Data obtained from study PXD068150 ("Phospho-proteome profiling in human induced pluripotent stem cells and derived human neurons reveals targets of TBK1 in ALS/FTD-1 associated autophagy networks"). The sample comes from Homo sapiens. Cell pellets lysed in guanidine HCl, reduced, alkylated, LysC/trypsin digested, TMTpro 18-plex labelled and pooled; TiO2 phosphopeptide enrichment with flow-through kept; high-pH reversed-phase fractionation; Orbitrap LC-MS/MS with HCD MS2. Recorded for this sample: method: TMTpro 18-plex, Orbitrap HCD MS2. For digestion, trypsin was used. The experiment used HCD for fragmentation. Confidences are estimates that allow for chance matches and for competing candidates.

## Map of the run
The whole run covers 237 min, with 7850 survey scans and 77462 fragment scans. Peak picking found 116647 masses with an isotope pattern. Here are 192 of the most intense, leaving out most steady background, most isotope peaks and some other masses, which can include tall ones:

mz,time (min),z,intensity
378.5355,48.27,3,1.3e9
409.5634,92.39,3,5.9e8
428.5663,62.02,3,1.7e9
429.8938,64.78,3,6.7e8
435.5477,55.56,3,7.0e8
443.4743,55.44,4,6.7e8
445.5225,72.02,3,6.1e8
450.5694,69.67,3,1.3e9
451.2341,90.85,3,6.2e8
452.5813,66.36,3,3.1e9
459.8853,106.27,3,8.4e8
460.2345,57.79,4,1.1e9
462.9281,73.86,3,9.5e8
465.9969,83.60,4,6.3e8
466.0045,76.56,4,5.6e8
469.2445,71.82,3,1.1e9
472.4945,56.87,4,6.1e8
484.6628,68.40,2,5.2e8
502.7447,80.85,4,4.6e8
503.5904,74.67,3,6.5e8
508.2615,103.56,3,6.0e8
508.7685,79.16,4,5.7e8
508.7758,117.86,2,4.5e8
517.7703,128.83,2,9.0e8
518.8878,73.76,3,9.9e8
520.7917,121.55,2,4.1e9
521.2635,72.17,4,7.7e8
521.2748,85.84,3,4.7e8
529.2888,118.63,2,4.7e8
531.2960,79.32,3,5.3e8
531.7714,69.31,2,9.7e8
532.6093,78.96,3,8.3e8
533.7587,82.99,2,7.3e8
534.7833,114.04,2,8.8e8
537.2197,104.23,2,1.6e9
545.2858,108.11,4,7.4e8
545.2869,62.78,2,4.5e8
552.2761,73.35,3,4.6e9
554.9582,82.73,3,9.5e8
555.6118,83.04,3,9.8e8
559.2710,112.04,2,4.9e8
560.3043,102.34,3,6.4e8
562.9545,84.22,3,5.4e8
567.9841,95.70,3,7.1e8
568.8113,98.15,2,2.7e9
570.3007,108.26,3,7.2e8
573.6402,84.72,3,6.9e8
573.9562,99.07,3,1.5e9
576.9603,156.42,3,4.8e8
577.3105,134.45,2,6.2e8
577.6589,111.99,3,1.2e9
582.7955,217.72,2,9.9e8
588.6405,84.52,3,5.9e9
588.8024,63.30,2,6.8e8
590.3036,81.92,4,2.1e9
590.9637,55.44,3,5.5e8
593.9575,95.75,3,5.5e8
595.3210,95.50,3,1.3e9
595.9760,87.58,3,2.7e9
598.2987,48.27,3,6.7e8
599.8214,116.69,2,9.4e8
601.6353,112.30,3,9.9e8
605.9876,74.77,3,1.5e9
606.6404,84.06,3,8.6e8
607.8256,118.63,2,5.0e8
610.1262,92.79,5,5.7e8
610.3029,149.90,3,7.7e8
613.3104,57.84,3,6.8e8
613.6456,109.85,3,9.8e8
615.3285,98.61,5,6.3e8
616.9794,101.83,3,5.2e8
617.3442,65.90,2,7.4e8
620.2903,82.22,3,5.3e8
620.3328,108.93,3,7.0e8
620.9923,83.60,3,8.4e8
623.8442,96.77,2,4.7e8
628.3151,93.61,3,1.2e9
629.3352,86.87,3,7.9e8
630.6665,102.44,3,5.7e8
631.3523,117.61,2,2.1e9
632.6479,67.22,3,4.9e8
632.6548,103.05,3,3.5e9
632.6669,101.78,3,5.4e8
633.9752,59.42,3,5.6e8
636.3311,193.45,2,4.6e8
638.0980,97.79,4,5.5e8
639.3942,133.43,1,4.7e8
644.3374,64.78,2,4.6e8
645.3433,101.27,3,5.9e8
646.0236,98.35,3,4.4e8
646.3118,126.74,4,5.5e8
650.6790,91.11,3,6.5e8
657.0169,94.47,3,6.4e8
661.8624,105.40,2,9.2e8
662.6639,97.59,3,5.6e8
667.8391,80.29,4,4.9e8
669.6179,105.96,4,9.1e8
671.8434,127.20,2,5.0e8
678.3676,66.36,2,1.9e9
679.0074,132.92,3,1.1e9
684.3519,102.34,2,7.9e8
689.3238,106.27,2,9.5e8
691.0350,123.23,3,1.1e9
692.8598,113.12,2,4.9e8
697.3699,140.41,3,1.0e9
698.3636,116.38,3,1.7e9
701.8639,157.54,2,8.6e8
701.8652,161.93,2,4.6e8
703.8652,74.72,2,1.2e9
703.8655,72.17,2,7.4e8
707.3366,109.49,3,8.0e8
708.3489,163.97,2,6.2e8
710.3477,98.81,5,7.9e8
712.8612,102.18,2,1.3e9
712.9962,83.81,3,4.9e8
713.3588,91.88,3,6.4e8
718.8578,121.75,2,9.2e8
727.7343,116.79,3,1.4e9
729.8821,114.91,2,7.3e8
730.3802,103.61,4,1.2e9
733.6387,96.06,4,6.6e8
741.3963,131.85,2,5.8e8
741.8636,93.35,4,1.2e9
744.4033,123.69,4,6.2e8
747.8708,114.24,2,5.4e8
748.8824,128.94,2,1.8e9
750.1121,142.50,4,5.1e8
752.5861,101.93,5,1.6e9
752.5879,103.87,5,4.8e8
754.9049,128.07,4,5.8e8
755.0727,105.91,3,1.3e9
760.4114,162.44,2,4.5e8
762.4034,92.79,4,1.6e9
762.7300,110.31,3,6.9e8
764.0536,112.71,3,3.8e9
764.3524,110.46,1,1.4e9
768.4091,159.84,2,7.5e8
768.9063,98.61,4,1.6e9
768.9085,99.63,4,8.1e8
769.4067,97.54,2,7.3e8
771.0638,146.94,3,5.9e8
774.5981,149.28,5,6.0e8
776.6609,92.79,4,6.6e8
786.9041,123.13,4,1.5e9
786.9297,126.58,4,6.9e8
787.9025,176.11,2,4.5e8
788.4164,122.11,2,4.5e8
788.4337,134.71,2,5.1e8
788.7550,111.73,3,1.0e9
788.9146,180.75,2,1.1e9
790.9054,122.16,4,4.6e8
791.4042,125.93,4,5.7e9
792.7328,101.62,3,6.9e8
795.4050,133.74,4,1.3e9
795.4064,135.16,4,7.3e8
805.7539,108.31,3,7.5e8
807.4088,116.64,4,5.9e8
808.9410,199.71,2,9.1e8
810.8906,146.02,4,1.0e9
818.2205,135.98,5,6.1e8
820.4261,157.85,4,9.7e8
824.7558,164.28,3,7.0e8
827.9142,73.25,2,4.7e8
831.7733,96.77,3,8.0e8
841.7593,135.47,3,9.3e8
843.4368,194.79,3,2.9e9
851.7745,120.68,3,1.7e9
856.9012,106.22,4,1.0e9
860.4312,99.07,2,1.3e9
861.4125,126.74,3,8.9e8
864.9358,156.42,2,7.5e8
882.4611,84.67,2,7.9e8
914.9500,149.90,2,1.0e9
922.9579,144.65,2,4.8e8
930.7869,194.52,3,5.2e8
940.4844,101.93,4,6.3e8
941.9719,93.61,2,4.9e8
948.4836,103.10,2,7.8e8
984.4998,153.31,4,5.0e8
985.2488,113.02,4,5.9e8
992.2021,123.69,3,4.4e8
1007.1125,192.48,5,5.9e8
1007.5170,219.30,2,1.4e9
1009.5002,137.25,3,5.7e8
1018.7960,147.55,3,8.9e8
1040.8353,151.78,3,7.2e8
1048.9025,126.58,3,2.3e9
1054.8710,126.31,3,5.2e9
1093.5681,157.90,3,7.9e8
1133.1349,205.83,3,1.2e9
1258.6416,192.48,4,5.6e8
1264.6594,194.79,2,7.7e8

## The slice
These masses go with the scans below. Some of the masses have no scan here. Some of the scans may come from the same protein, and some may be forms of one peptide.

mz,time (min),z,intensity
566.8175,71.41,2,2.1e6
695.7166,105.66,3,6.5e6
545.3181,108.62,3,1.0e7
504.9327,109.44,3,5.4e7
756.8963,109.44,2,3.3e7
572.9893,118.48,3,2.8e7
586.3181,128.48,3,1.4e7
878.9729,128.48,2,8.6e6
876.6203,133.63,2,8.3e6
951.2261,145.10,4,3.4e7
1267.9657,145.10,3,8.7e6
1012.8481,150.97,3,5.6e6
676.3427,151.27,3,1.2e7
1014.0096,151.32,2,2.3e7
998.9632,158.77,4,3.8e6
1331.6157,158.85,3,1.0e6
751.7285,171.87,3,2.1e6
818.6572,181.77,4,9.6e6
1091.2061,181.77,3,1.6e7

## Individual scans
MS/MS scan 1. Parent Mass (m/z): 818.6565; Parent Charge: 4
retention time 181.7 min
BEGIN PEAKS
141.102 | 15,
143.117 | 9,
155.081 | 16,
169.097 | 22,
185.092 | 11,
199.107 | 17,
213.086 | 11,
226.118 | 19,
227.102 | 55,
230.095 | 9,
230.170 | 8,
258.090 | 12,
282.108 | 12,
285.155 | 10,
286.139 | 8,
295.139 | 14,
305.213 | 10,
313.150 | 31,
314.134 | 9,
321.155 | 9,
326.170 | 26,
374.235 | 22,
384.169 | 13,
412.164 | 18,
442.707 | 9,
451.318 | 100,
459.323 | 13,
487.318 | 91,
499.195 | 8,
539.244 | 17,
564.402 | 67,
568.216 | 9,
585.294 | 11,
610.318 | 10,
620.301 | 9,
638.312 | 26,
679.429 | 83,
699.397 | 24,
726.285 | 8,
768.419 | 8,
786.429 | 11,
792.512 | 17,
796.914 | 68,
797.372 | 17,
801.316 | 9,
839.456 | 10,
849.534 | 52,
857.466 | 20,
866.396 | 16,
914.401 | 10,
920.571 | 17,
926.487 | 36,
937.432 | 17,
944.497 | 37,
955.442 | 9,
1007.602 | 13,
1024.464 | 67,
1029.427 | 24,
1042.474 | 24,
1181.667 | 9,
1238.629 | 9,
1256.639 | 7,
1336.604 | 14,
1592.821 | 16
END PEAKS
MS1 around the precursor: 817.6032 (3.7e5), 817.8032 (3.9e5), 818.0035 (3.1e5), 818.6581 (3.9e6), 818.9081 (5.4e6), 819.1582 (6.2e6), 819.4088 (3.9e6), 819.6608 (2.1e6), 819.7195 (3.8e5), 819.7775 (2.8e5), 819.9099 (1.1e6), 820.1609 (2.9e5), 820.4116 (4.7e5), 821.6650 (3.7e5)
Top hit: (+304.21)-S(+79.97)LPDSASPAGSPEVPGPC(+57.02)SSSAGLDLK(+304.21), secure, 99%
Source protein: Ubiquitin carboxyl-terminal hydrolase MINDY-2 (MINDY2, Q8NBR6)
Peak identities:
mz,ion
141.102,int PA-CO
155.081,int PG
169.097,int PA
185.092,int SP
199.107,int PE-CO
213.086,int PD
226.118,int PAG
227.102,int PE
230.095,int PC(+57.02)-CO
258.090,int PC(+57.02)
286.139,int GLD
305.213,intact tag
313.150,int SPAG
314.134,int SPE
326.170,int LPD
412.164,int PGPC(+57.02)
451.318,y_1
487.318,b_2-H3PO4
499.195,int PGPC(+57.02)S
539.244,int PAGSPE
564.402,y_2
585.294,b_2
679.429,y_3
699.397,b_4-H3PO4
786.429,b_5-H3PO4
792.512,y_4
796.914,y_13 2+
797.372,b_4
849.534,y_5
857.466,b_6-H3PO4
866.396,b_5-H2O
920.571,y_6
937.432,b_6-H2O
944.497,b_7-H3PO4
955.442,b_6
1007.602,y_7
1024.464,b_7-H2O
1042.474,b_7
1181.667,y_9
1256.639,b_11-H3PO4
1336.604,b_11-H2O
1592.821,y_13

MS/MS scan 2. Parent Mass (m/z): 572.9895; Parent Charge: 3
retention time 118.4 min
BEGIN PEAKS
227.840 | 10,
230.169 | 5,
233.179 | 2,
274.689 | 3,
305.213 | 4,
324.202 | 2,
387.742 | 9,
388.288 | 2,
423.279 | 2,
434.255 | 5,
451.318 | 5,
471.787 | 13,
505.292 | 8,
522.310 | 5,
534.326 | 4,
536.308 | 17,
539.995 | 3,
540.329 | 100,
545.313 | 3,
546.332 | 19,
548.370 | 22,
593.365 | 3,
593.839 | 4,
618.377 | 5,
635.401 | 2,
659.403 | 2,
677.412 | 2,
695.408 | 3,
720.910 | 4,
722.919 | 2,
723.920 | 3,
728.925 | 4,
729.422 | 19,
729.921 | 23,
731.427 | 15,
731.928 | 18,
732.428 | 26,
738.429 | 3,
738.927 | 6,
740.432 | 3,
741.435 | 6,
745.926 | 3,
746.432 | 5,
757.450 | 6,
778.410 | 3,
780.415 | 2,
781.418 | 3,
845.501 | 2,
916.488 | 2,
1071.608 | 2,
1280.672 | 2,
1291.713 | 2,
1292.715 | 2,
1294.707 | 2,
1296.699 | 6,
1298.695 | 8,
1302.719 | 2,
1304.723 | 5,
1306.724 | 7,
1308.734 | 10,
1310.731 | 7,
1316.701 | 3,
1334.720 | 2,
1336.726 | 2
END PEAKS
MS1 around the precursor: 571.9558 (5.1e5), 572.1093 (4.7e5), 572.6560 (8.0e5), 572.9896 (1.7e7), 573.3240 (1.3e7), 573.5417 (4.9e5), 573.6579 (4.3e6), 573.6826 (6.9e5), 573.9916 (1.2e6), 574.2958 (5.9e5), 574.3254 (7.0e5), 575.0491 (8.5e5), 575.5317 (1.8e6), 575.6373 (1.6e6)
Top hit: (+304.21)-EALRVS(+79.97)EPK(+304.21), secure, 99%
Source protein: SWI/SNF-related matrix-associated actin-dependent regulator of chromatin subfamily A member 5 (SMARCA5, O60264) (or a close relative)
Peak identities:
mz,ion
274.689,y_2 2+
305.213,intact tag
387.742,b_4 2+
434.255,b_1
451.318,y_1
471.787,b_6-H3PO4 2+
505.292,b_2
536.308,b_7-H3PO4 2+
540.329,prec-H3PO4 3+
548.370,y_2
593.365,y_8-H3PO4 2+
618.377,b_3
659.403,y_3-H2O
677.412,y_3
746.432,y_4-H3PO4
757.450,b_4-NH3
845.501,y_5-H3PO4
1071.608,b_7-H3PO4

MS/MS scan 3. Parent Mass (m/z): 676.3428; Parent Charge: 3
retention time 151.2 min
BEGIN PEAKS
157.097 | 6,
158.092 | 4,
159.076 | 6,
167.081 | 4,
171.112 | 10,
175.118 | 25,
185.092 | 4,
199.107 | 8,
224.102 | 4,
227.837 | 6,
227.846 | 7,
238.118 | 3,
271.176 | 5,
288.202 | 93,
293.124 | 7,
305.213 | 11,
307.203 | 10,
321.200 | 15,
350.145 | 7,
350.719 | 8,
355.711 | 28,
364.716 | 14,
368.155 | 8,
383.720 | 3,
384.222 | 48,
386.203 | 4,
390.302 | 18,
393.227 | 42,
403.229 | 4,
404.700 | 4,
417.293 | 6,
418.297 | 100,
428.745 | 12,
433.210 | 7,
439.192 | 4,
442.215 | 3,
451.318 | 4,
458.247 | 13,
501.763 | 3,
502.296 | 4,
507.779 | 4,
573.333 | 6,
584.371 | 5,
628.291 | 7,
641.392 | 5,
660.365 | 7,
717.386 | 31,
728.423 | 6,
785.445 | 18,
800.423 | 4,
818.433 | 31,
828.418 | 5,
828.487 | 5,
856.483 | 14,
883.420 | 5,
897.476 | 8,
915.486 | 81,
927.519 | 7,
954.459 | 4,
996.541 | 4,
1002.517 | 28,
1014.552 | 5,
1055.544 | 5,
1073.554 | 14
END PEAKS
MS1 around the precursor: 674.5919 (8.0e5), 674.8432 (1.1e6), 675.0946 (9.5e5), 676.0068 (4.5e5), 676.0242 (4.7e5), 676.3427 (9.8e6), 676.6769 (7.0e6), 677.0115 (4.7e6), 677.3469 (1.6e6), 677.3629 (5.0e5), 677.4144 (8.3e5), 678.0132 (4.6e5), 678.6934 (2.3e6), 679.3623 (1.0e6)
Top hit: (+304.21)-LPS(+79.97)GSGAASPTGSAVDIR, probable, 90%; else (+304.21)-LPSGS(+79.97)GAASPTGSAVDIR, outside chance, 5%
Source protein: Neuroblast differentiation-associated protein AHNAK (AHNAK, Q09666)
Peak identities for the first candidate:
mz,ion
157.097,int SP-CO
158.092,y_1-NH3
159.076,int AS
167.081,int SP-H2O
171.112,int AV
175.118,y_1
185.092,int SP
199.107,int PT
271.176,y_2-NH3
288.202,y_2
305.213,intact tag
386.203,y_3-NH3
390.302,a_1
403.229,y_3
418.297,b_1
458.247,y_9 2+
501.763,y_10 2+
502.296,y_4
573.333,y_5
584.371,b_3-H3PO4
641.392,b_4-H3PO4
660.365,y_6
717.386,y_7
728.423,b_5-H3PO4
785.445,b_6-H3PO4
800.423,y_8-H2O
818.433,y_8
856.483,b_7-H3PO4
883.420,b_6
897.476,y_9-H2O
915.486,y_9
927.519,b_8-H3PO4
954.459,b_7
1002.517,y_10
1014.552,b_9-H3PO4
1055.544,y_11-H2O
1073.554,y_11

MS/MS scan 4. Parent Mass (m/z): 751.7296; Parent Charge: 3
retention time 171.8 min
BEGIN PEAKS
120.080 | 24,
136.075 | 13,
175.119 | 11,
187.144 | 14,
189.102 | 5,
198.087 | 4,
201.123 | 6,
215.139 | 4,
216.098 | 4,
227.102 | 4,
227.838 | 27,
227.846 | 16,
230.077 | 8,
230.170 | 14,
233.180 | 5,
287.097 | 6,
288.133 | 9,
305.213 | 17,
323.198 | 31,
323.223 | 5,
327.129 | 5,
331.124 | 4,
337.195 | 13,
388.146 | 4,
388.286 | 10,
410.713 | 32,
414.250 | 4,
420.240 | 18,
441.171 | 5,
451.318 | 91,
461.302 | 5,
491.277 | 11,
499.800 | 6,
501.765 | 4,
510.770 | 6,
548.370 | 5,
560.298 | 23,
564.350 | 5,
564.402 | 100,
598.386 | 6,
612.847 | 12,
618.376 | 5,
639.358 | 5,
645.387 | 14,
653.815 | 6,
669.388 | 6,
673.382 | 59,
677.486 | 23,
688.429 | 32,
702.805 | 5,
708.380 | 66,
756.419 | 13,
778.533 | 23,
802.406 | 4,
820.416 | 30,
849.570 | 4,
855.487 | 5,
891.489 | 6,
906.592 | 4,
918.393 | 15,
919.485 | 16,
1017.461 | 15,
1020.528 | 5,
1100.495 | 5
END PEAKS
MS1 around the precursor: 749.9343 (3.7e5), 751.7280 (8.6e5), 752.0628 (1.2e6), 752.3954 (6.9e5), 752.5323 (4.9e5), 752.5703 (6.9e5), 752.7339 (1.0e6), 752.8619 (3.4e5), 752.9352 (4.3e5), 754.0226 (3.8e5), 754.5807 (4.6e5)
Top hit: (+304.21)-DAS(+79.97)LM(+15.99)VTNDGATILK(+304.21), secure, 99%
Source protein: T-complex protein 1 subunit beta (CCT2, P78371)
Peak identities:
mz,ion
187.144,int TI-CO
198.087,int TN-H2O
201.123,int VT
215.139,int TI
216.098,int TN
230.077,int ND
287.097,int NDG
305.213,intact tag
331.124,int TND
388.146,int TNDG
420.240,b_1
451.318,y_1
491.277,b_2
560.298,b_3-H3PO4
564.402,y_2
673.382,b_4-H3PO4
677.486,y_3
778.533,y_4
820.416,b_5-H3PO4
849.570,y_5
906.592,y_6
918.393,b_5
919.485,b_6-H3PO4
1017.461,b_6
1020.528,b_7-H3PO4
1100.495,b_7-H2O

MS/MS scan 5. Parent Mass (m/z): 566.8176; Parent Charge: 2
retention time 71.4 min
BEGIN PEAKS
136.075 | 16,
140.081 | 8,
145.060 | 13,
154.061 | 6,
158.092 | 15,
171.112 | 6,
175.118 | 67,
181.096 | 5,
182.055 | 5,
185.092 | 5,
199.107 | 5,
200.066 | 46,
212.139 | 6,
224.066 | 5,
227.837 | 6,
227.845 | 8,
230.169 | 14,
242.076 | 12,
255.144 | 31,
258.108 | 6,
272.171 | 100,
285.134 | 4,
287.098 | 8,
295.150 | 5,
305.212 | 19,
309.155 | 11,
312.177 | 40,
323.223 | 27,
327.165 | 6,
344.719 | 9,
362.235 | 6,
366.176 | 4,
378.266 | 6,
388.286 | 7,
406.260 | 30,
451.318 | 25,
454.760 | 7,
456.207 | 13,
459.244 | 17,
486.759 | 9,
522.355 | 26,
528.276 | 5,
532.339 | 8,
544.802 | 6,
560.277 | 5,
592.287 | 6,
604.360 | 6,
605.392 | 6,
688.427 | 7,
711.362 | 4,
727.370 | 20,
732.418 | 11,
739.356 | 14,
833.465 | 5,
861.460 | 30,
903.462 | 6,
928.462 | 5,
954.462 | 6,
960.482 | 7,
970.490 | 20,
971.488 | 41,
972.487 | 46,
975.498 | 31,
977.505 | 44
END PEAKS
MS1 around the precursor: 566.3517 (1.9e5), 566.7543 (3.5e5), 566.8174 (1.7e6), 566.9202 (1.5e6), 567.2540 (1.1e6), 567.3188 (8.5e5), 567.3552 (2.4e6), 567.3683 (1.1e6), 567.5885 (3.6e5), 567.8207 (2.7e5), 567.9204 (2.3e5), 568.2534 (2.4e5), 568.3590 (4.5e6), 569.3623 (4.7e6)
Top hit: (+304.21)-TPTQEPR, secure, 98%
Source protein: Patatin-like phospholipase domain-containing protein 6 (PNPLA6, Q8IY17)
Peak identities:
mz,ion
158.092,y_1-NH3
175.118,y_1
255.144,y_2-NH3
272.171,y_2
305.212,intact tag
309.155,int PTQ-H2O
327.165,int PTQ
378.266,a_1
406.260,b_1
456.207,int PTQE
604.360,b_3
727.370,y_6
732.418,b_4
833.465,a_5
861.460,b_5

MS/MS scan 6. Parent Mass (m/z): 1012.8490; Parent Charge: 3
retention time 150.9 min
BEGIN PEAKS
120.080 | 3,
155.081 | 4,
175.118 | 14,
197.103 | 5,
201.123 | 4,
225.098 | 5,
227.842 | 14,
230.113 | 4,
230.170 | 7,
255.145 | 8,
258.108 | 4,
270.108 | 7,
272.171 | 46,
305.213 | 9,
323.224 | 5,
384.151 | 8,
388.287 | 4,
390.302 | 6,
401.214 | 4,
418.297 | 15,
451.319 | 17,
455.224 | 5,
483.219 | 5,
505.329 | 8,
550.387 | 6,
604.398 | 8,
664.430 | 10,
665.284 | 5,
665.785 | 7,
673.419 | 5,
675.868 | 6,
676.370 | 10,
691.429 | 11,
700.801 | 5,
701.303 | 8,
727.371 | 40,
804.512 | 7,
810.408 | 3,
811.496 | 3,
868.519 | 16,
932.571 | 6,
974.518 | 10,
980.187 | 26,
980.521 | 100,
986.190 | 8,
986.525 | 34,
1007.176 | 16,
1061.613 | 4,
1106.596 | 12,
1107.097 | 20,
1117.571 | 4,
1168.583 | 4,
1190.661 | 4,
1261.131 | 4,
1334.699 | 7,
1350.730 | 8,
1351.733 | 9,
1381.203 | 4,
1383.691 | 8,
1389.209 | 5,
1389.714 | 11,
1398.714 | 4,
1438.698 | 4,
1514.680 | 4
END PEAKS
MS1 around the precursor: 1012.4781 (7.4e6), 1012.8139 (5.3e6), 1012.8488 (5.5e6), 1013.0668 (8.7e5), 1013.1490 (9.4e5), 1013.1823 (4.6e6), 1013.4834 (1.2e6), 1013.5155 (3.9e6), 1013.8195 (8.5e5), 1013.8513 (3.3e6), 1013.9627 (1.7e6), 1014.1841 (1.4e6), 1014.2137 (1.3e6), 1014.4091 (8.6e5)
Compared with scan 5, the neutral mass is about 1903.90 Da heavier. Shared peaks include that scan's y_1, y_2 and y_6.
Top hit: (+304.21)-ISVSLQEEASGGSLAAPART(+79.97)PTQEPR, probable, 90%
Source protein: Patatin-like phospholipase domain-containing protein 6 (PNPLA6, Q8IY17)
Peak identities:
mz,ion
175.118,y_1
255.145,y_2-NH3
272.171,y_2
305.213,intact tag
390.302,a_1
401.214,y_3
418.297,b_1
505.329,b_2
604.398,b_3
673.419,b_4-H2O
691.429,b_4
727.371,y_6
804.512,b_5
810.408,y_7-H3PO4
932.571,b_6
980.187,prec-H3PO4 3+
1007.176,prec-NH3 3+
1061.613,b_7
1106.596,b_20-H3PO4 2+
1107.097,b_20-H3PO4 2+ M+1
1190.661,b_8
1261.131,y_25-H3PO4 2+

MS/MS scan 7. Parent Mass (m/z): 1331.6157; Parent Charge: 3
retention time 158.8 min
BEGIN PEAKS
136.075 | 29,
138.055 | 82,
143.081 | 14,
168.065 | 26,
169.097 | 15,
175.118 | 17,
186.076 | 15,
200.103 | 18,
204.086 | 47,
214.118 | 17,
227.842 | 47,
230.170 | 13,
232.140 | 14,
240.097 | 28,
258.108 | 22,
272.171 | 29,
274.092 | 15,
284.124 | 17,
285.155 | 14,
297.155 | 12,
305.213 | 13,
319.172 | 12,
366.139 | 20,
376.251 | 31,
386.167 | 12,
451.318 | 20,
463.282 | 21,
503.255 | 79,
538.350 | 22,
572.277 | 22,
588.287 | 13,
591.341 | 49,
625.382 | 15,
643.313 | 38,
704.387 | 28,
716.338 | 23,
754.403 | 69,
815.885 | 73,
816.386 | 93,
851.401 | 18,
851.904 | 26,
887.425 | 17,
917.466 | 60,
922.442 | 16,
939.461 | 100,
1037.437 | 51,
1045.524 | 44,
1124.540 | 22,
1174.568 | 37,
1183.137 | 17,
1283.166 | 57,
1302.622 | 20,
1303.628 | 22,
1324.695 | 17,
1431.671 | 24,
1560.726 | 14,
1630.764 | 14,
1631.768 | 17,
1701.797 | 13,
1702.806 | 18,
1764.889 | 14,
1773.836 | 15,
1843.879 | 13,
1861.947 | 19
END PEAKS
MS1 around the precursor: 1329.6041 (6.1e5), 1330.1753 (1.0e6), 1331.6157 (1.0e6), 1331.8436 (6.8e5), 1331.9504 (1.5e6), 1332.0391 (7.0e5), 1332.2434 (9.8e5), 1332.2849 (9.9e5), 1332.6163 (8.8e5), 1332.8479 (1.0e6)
Top hit: (+304.21)-ASQYYQEQEQAAAAAAAASTQAQQGQPAQAS(+79.97)PSSGR, secure, 98%
Source protein: Ubiquitin carboxyl-terminal hydrolase MINDY-2 (MINDY2, Q8NBR6)
Peak identities:
mz,ion
136.075,Y immonium
143.081,int AA
169.097,int PA
175.118,y_1
200.103,int QA
214.118,int AAA
232.140,y_2
240.097,int QE-H2O
258.108,int QE
285.155,int AAAA
297.155,int QPA
305.213,intact tag
319.172,y_3
376.251,b_1
386.167,int QEQ
463.282,b_2
503.255,y_5
572.277,y_6-H3PO4
591.341,b_3
643.313,y_7-H3PO4
754.403,b_4
917.466,b_5
939.461,y_10-H3PO4
1037.437,y_10
1045.524,b_6
1124.540,y_12-H3PO4
1174.568,b_7
1302.622,b_8
1303.628,b_8 M+1
1431.671,b_9
1630.764,b_11
1631.768,b_11 M+1
1701.797,b_12
1702.806,b_12 M+1
1843.879,b_14

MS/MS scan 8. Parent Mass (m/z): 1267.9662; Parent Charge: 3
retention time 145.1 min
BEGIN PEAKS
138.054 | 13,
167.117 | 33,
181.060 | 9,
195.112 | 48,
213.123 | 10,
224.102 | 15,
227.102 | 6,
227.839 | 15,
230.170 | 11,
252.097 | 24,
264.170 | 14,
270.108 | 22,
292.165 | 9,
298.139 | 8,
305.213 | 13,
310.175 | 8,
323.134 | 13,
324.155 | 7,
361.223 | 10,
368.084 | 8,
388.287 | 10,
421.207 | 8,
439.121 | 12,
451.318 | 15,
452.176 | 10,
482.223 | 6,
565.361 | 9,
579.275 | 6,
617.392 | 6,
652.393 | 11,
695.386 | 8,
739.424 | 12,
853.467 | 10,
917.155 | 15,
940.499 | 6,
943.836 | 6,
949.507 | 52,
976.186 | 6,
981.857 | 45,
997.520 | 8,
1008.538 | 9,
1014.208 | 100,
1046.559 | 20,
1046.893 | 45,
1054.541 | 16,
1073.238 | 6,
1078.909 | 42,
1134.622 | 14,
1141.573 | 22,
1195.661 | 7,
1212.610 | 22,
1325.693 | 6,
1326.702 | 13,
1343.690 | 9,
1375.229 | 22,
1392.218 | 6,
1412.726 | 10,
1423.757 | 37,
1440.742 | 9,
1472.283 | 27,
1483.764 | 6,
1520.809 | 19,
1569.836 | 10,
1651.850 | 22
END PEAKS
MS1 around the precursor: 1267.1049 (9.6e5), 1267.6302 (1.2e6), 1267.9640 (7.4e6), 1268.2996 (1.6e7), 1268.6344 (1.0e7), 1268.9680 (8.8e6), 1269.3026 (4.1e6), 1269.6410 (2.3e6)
Top hit: (+42.01)-S(+79.97)SAAEPPPPPPPESAPSK(+304.21)PAASIASGGSNSSNK(+304.21), uncertain, 55%; else (+42.01)-SS(+79.97)AAEPPPPPPPESAPSK(+304.21)PAASIASGGSNSSNK(+304.21), uncertain, 40%
Source protein: SWI/SNF-related matrix-associated actin-dependent regulator of chromatin subfamily A member 5 (SMARCA5, O60264)
Peak identities for the first candidate:
mz,ion
270.108,b_3-H3PO4
292.165,int PPP
298.139,int AEP
305.213,intact tag
324.155,int EPP
368.084,b_3
421.207,int EPPP
439.121,b_4
451.318,y_1
482.223,int PPESA
565.361,y_2
579.275,int PPPESA
617.392,int PSK(+304.21)
652.393,y_3
739.424,y_4
853.467,y_5
940.499,y_6
997.520,y_7
1054.541,y_8
1134.622,y_18 2+
1141.573,y_9
1212.610,y_10
1325.693,y_11
1326.702,y_22 2+
1375.229,y_23 2+
1412.726,y_12
1423.757,y_24 2+
1472.283,y_25 2+
1483.764,y_13
1520.809,y_26 2+
1651.850,y_15

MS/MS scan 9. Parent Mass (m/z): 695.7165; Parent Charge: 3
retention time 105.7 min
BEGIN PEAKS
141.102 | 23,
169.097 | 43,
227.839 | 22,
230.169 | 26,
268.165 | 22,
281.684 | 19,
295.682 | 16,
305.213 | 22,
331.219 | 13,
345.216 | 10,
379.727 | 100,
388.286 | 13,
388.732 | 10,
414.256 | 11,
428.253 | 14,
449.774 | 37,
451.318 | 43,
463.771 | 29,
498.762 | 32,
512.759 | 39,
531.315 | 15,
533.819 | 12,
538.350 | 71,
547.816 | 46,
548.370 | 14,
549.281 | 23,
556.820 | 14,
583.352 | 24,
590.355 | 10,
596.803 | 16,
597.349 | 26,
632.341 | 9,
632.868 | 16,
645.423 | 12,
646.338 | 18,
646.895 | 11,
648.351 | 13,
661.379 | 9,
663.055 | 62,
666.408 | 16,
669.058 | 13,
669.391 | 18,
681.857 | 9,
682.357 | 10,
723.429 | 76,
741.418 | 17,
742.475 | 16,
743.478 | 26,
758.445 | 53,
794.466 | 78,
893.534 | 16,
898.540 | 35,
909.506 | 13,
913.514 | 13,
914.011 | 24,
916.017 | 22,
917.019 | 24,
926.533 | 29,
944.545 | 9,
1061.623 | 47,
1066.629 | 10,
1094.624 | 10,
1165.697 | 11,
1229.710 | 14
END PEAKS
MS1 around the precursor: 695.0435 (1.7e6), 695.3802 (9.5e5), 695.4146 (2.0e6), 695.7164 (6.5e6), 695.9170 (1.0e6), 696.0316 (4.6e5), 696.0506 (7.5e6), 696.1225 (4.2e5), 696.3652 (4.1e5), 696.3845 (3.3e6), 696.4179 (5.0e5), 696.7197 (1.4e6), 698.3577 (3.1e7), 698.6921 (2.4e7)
Top hit: (+304.21)-REVS(+79.97)PAPAVAGQSK(+304.21), secure, 99%
Source protein: Signal-induced proliferation-associated 1-like protein 3 (SIPA1L3, O60292)
Peak identities:
mz,ion
141.102,int PA-CO
169.097,int PA
268.165,int PAV
295.682,b_2 2+
305.213,intact tag
345.216,b_3 2+
379.727,b_4-H3PO4 2+
388.732,y_5-H2O 2+
428.253,b_5-H3PO4 2+
451.318,y_1
463.771,b_6-H3PO4 2+
512.759,b_6 2+
531.315,y_8 2+
538.350,y_2
547.816,b_8-H3PO4 2+
590.355,b_2
596.803,b_8 2+
597.349,b_9-H3PO4 2+
632.868,b_10-H3PO4 2+
646.338,b_9 2+
661.379,b_11-H3PO4 2+
663.055,prec-H3PO4 3+
666.408,y_3
681.857,b_10 2+
682.357,b_10 2+ M+1
723.429,y_4
758.445,b_4-H3PO4
794.466,y_5
893.534,y_6
926.533,b_6-H3PO4
1061.623,y_8
1094.624,b_8-H3PO4
1229.710,y_10

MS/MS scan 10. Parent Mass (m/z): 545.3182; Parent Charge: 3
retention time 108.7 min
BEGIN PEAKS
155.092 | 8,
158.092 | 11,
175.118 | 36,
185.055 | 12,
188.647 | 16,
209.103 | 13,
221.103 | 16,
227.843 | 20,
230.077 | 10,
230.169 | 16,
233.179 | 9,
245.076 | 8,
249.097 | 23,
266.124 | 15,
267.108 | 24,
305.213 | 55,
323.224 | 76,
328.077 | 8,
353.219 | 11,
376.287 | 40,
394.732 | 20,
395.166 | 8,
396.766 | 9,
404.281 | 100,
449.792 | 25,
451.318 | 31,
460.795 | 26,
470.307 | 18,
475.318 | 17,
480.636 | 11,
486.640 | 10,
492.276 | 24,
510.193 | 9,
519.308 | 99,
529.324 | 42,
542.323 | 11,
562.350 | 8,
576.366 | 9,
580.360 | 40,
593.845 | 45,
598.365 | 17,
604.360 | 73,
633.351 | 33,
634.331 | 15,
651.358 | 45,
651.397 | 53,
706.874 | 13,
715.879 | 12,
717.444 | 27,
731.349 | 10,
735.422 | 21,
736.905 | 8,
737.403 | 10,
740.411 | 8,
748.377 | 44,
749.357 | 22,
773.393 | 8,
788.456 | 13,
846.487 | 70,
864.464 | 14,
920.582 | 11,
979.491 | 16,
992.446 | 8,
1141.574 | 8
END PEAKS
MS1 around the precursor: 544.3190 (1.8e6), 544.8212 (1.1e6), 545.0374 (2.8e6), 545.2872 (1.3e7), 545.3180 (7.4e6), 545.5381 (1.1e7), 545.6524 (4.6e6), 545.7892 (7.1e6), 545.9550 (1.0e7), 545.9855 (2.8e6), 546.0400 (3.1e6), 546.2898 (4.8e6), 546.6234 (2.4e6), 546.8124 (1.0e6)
Top hit: (+304.21)-VAEIEHAEK(+304.21), secure, 99%
Source protein: T-complex protein 1 subunit beta (CCT2, P78371)
Peak identities:
mz,ion
305.213,intact tag
376.287,a_1
394.732,y_4 2+
404.281,b_1
451.318,y_1
475.318,b_2
492.276,b_6 2+
562.350,y_2-H2O
576.366,a_3
580.360,y_2
604.360,b_3
651.397,y_3
717.444,b_4
788.456,y_4
846.487,b_5

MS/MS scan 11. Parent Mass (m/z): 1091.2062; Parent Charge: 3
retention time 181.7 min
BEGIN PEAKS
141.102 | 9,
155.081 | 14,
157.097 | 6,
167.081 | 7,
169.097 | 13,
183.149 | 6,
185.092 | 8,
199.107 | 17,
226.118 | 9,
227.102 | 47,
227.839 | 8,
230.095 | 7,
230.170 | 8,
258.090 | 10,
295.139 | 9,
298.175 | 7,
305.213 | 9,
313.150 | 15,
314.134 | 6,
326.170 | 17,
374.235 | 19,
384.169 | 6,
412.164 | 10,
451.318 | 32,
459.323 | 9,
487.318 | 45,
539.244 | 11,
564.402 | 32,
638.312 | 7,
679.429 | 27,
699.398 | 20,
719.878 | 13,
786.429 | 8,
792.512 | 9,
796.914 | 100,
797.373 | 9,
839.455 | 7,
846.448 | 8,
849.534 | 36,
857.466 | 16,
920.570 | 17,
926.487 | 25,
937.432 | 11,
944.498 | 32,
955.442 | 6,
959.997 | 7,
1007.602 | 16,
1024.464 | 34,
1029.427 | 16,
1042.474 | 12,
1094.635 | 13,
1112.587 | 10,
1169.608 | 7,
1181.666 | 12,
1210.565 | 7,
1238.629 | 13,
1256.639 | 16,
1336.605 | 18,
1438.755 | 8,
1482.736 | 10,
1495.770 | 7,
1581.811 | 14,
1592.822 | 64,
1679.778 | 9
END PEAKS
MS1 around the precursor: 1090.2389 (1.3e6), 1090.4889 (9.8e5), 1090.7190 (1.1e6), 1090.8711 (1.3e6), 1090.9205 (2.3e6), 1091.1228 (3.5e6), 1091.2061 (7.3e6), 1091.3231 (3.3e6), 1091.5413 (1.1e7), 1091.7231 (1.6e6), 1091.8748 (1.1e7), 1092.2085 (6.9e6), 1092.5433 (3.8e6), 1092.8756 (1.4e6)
The same neutral mass as scan 1, at another charge and at about the same time. Recurring here: scan 1's y_3, y_4, y_5, y_6, y_7, y_9, y_13 and y_13 2+.
Top hit: (+304.21)-S(+79.97)LPDSASPAGSPEVPGPC(+57.02)SSSAGLDLK(+304.21), secure, 99%
Source protein: Ubiquitin carboxyl-terminal hydrolase MINDY-2 (MINDY2, Q8NBR6)
Peak identities:
mz,ion
141.102,int PA-CO
155.081,int PG
157.097,int SP-CO
167.081,int SP-H2O
169.097,int PA
185.092,int SP
199.107,int PE-CO
226.118,int PAG
227.102,int PE
230.095,int PC(+57.02)-CO
258.090,int PC(+57.02)
305.213,intact tag
313.150,int SPAG
314.134,int SPE
326.170,int LPD
412.164,int PGPC(+57.02)
451.318,y_1
487.318,b_2-H3PO4
539.244,int PAGSPE
564.402,y_2
679.429,y_3
699.398,b_4-H3PO4
719.878,y_11 2+
786.429,b_5-H3PO4
792.512,y_4
796.914,y_13 2+
797.373,b_4
846.448,y_14 2+
849.534,y_5
857.466,b_6-H3PO4
920.570,y_6
937.432,b_6-H2O
944.498,b_7-H3PO4
955.442,b_6
1007.602,y_7
1024.464,b_7-H2O
1042.474,b_7
1094.635,y_8
1112.587,b_9-H3PO4
1169.608,b_10-H3PO4
1181.666,y_9
1210.565,b_9
1256.639,b_11-H3PO4
1336.605,b_11-H2O
1438.755,y_11
1482.736,b_13-H3PO4
1495.770,y_12
1581.811,b_14-H3PO4
1592.822,y_13
1679.778,b_14

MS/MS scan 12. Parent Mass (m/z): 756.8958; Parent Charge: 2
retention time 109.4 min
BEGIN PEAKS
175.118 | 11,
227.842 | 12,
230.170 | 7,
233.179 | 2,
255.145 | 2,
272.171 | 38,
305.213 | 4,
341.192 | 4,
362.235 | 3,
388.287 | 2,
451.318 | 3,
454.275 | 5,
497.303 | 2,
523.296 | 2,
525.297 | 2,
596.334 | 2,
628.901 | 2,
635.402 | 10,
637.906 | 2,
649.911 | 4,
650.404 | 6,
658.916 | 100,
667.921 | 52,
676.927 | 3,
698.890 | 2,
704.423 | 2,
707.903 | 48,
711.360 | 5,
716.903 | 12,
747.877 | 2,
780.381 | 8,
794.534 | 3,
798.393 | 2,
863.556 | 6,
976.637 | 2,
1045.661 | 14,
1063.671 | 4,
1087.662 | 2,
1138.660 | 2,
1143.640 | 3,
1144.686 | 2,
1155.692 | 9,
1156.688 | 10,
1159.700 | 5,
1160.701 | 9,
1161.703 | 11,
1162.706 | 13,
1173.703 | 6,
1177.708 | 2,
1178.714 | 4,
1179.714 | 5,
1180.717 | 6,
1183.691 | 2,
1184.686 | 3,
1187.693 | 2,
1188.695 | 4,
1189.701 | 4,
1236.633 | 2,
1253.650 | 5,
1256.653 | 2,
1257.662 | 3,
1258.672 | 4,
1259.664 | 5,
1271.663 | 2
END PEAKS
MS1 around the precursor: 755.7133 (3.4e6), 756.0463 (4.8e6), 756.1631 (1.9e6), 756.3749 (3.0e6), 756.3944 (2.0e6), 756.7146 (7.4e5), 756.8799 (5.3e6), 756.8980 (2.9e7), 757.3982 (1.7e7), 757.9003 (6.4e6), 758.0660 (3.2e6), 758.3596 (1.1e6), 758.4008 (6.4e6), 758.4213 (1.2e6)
Top hit: (+304.21)-GK(+304.21)S(+79.97)LS(+79.97)PR, probable, 95%
Source protein: Tubulinyl-Tyr carboxypeptidase 2 (VASH2, Q86V25)
Peak identities:
mz,ion
175.118,y_1
255.145,y_2-NH3
272.171,y_2
305.213,intact tag
341.192,y_3-H3PO4
362.235,b_1
454.275,y_4-H3PO4
707.903,prec-H3PO4 2+
747.877,prec-H2O 2+
794.534,b_2
863.556,b_3-H3PO4
976.637,b_4-H3PO4
1143.640,b_5-H3PO4

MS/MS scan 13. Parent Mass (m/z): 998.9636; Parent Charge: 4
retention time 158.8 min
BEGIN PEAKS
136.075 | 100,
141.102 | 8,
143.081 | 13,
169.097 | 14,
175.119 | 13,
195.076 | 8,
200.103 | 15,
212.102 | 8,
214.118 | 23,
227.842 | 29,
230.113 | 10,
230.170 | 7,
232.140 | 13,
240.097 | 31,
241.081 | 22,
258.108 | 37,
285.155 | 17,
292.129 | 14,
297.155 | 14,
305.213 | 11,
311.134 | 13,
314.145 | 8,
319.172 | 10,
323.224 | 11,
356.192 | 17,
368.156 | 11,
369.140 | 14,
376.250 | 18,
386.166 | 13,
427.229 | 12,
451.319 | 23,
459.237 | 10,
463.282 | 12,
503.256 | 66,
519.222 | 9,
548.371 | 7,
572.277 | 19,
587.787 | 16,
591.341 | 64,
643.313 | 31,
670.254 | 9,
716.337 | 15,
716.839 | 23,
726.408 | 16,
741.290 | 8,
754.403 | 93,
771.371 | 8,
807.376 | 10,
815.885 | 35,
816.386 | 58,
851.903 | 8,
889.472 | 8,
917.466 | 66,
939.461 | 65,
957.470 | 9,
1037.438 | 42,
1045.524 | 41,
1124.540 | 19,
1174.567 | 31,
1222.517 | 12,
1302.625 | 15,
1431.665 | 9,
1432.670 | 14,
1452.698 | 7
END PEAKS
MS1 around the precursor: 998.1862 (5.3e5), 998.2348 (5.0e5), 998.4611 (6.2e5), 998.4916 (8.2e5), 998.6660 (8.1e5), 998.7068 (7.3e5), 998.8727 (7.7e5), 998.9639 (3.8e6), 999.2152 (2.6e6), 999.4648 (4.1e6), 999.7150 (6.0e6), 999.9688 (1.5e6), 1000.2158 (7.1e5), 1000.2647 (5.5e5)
The same neutral mass as scan 7, in a different charge state and at about the same time. The peaks in common include that scan's b_7, b_8, b_9, y_1, y_2, y_3, y_5 and y_10.
Top hit: (+304.21)-ASQYYQEQEQAAAAAAAASTQAQQGQPAQAS(+79.97)PSSGR, secure, 99%
Source protein: Ubiquitin carboxyl-terminal hydrolase MINDY-2 (MINDY2, Q8NBR6)
Peak identities:
mz,ion
136.075,Y immonium
141.102,int PA-CO
143.081,int AA
169.097,int PA
175.119,y_1
200.103,int QA
212.102,int TQ-H2O
214.118,int AAA
230.113,int TQ
232.140,y_2
240.097,int QE-H2O
258.108,int QE
285.155,int AAAA
292.129,int QY
297.155,int QPA
305.213,intact tag
314.145,int QQG
319.172,y_3
368.156,int QEQ-H2O
376.250,b_1
386.166,int QEQ
463.282,b_2
503.256,y_5
519.222,y_10 2+
572.277,y_6-H3PO4
591.341,b_3
643.313,y_7-H3PO4
670.254,y_6
726.408,a_4
741.290,y_7
754.403,b_4
771.371,y_8-H3PO4
889.472,a_5
917.466,b_5
939.461,y_10-H3PO4
1037.438,y_10
1045.524,b_6
1124.540,y_12-H3PO4
1174.567,b_7
1222.517,y_12
1302.625,b_8
1431.665,b_9
1432.670,b_9 M+1

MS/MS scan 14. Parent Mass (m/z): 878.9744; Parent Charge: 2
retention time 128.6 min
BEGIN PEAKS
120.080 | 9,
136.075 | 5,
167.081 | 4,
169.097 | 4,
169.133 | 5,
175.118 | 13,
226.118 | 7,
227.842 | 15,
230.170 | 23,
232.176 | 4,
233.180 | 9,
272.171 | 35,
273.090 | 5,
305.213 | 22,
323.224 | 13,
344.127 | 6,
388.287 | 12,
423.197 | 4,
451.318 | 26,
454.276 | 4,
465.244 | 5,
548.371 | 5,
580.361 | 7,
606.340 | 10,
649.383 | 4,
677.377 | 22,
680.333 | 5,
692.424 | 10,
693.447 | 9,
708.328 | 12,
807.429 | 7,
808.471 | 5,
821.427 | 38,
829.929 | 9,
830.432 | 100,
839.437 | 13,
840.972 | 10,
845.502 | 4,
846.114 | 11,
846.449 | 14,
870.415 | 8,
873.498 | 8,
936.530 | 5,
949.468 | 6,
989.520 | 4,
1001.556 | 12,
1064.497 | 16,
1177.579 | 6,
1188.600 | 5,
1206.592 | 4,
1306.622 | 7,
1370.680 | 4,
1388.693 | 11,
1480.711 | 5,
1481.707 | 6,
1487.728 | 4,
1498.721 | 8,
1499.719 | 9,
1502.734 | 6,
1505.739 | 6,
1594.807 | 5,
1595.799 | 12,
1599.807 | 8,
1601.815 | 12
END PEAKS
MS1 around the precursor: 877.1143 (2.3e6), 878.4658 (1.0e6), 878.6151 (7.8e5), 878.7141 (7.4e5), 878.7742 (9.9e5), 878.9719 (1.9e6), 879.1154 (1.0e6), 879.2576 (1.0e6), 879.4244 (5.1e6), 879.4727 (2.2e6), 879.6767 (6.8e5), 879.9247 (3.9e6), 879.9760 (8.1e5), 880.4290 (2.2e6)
Top hit: (+304.21)-C(+57.02)NELQDIEK(+304.21), secure, 99%
Source protein: SWI/SNF-related matrix-associated actin-dependent regulator of chromatin subfamily A member 5 (SMARCA5, O60264) (or a close relative)
Peak identities:
mz,ion
305.213,intact tag
451.318,y_1
465.244,b_1
580.361,y_2
680.333,a_3
693.447,y_3
708.328,b_3
808.471,y_4
936.530,y_5
949.468,b_5
1064.497,b_6
1177.579,b_7
1306.622,b_8

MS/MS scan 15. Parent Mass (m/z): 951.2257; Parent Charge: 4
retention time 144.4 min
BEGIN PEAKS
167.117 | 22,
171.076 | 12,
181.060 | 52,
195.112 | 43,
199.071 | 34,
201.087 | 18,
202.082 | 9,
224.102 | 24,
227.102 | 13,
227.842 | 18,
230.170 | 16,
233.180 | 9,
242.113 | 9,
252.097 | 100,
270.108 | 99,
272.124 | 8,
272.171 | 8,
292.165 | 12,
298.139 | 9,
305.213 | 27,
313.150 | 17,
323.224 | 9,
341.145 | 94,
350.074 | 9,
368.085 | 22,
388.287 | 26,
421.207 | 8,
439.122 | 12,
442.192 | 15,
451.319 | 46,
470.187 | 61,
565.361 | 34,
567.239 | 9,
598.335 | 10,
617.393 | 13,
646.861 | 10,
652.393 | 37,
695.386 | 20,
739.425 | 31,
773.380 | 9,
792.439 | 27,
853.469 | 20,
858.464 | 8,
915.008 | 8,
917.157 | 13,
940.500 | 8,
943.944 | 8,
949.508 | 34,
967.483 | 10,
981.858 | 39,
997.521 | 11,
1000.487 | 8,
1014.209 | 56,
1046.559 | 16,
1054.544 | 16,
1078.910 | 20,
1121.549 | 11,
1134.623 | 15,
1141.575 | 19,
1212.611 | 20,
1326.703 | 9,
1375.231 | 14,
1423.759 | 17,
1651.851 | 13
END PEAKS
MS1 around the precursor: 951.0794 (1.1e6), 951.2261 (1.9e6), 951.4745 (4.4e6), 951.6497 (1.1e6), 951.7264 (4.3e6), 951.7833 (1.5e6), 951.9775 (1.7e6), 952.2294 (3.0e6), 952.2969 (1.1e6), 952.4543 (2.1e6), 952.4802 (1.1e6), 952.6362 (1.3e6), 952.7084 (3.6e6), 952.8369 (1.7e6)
Top hit: (+42.01)-S(+79.97)SAAEPPPPPPPESAPSK(+304.21)PAASIASGGSNSSNK(+304.21), uncertain, 60%; else (+42.01)-SS(+79.97)AAEPPPPPPPESAPSK(+304.21)PAASIASGGSNSSNK(+304.21), uncertain, 40%
Source protein: SWI/SNF-related matrix-associated actin-dependent regulator of chromatin subfamily A member 5 (SMARCA5, O60264)
Peak identities for the first candidate:
mz,ion
167.117,int PP-CO
195.112,int PP
199.071,b_2-H3PO4
201.087,int AE
202.082,int SN
227.102,int EP
270.108,b_3-H3PO4
272.124,int AAE
292.165,int PPP
298.139,int AEP
305.213,intact tag
341.145,b_4-H3PO4
350.074,b_3-H2O
368.085,b_3
421.207,int EPPP
439.122,b_4
451.319,y_1
470.187,b_5-H3PO4
565.361,y_2
567.239,b_6-H3PO4
617.393,int PSK(+304.21)
652.393,y_3
695.386,y_16 3+
739.425,y_4
853.469,y_5
917.157,y_23 3+
940.500,y_6
949.508,y_24 3+
981.858,y_25 3+
997.521,y_7
1014.209,y_26 3+
1046.559,y_27 3+
1054.544,y_8
1078.910,y_28 3+
1134.623,y_18 2+
1141.575,y_9
1212.611,y_10
1326.703,y_22 2+
1375.231,y_23 2+
1423.759,y_24 2+
1651.851,y_15

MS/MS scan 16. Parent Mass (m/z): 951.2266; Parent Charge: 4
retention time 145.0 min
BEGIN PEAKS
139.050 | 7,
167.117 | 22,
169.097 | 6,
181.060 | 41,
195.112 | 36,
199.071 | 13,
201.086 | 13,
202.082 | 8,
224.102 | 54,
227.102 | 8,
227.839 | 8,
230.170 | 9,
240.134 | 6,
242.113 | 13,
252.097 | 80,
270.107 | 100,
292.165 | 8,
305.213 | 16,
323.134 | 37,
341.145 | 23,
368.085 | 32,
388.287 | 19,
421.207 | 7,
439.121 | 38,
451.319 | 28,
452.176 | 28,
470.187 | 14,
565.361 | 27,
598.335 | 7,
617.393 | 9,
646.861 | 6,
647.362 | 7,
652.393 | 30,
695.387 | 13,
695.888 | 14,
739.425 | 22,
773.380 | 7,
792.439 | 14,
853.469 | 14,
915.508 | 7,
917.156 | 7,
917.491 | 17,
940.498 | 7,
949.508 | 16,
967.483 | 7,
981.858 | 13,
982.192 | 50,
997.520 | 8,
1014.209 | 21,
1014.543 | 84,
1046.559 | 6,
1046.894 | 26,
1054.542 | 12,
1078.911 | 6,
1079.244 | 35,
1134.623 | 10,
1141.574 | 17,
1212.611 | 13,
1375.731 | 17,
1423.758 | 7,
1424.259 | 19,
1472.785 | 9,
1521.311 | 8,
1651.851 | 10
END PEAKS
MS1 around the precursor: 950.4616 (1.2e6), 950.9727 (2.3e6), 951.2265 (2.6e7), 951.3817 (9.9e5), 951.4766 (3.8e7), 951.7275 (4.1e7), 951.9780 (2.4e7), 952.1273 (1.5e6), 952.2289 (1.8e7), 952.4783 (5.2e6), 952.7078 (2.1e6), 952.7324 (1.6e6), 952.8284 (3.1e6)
Top hit: (+42.01)-SS(+79.97)AAEPPPPPPPESAPSK(+304.21)PAASIASGGSNSSNK(+304.21), favoured, 80%; else (+42.01)-S(+79.97)SAAEPPPPPPPESAPSK(+304.21)PAASIASGGSNSSNK(+304.21), outside chance, 20%
Source protein: SWI/SNF-related matrix-associated actin-dependent regulator of chromatin subfamily A member 5 (SMARCA5, O60264)
Peak identities for the first candidate:
mz,ion
199.071,b_2-H3PO4
202.082,int SGG
240.134,int PAA
270.107,b_3-H3PO4
292.165,int PPP
305.213,intact tag
341.145,b_4-H3PO4
368.085,b_3
421.207,int EPPP
439.121,b_4
451.319,y_1
470.187,b_5-H3PO4
565.361,y_2
617.393,int PSK(+304.21)
652.393,y_3
695.387,y_16 3+
739.425,y_4
853.469,y_5
917.156,y_23 3+
917.491,y_23 3+ M+1
940.498,y_6
949.508,y_24 3+
981.858,y_25 3+
997.520,y_7
1014.209,y_26 3+
1046.559,y_27 3+
1054.542,y_8
1078.911,y_28 3+
1134.623,y_18 2+
1141.574,y_9
1212.611,y_10
1423.758,y_24 2+
1424.259,y_24 2+ M+1
1651.851,y_15

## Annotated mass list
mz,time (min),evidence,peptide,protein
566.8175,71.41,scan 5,(+304.21)-TPTQEPR,PNPLA6
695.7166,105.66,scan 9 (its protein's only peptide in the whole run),(+304.21)-REVS(+79.97)PAPAVAGQSK(+304.21),SIPA1L3 (rests on one peptide)
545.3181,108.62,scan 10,(+304.21)-VAEIEHAEK(+304.21),CCT2
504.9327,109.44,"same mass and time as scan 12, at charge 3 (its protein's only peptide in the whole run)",(+304.21)-GK(+304.21)S(+79.97)LS(+79.97)PR,VASH2 (rests on one peptide)
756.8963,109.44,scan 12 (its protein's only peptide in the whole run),(+304.21)-GK(+304.21)S(+79.97)LS(+79.97)PR,VASH2 (rests on one peptide)
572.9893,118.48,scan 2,(+304.21)-EALRVS(+79.97)EPK(+304.21),SMARCA5 (or a close relative)
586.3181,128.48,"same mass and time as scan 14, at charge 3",(+304.21)-C(+57.02)NELQDIEK(+304.21),SMARCA5 (or a close relative)
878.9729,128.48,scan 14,(+304.21)-C(+57.02)NELQDIEK(+304.21),SMARCA5 (or a close relative)
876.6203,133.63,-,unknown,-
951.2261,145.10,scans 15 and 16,(+42.01)-SS(+79.97)AAEPPPPPPPESAPSK(+304.21)PAASIASGGSNSSNK(+304.21) (site uncertain),SMARCA5
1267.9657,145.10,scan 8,(+42.01)-S(+79.97)SAAEPPPPPPPESAPSK(+304.21)PAASIASGGSNSSNK(+304.21) (site uncertain),SMARCA5
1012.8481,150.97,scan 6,(+304.21)-ISVSLQEEASGGSLAAPART(+79.97)PTQEPR,PNPLA6
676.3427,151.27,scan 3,(+304.21)-LPS(+79.97)GSGAASPTGSAVDIR (site uncertain),AHNAK
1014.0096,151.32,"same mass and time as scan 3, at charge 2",(+304.21)-LPS(+79.97)GSGAASPTGSAVDIR (site uncertain),AHNAK
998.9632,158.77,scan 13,(+304.21)-ASQYYQEQEQAAAAAAAASTQAQQGQPAQAS(+79.97)PSSGR,MINDY2
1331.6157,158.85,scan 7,(+304.21)-ASQYYQEQEQAAAAAAAASTQAQQGQPAQAS(+79.97)PSSGR,MINDY2
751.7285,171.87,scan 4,(+304.21)-DAS(+79.97)LM(+15.99)VTNDGATILK(+304.21),CCT2
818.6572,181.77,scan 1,(+304.21)-S(+79.97)LPDSASPAGSPEVPGPC(+57.02)SSSAGLDLK(+304.21),MINDY2
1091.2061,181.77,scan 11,(+304.21)-S(+79.97)LPDSASPAGSPEVPGPC(+57.02)SSSAGLDLK(+304.21),MINDY2

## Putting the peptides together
- Scans 1, 7, 11 and 13: 2 peptides of Ubiquitin carboxyl-terminal hydrolase MINDY-2 (MINDY2, Q8NBR6). These scans cover residues 62-88 and 557-592 of its 621 residues.
- Scans 2, 8, 14, 15 and 16: 3 peptides of SWI/SNF-related matrix-associated actin-dependent regulator of chromatin subfamily A member 5 (SMARCA5, O60264). These scans cover residues 2-34, 750-758 and 891-899 of its 1052 residues. 2 of the peptides could also come from a close relative.
- Scans 4 and 10: 2 peptides of T-complex protein 1 subunit beta (CCT2, P78371). These scans cover residues 58-72 and 264-272 of its 535 residues.
- Scans 5 and 6: 2 peptides of Patatin-like phospholipase domain-containing protein 6 (PNPLA6, Q8IY17). These scans cover residues 445-470 of its 1375 residues.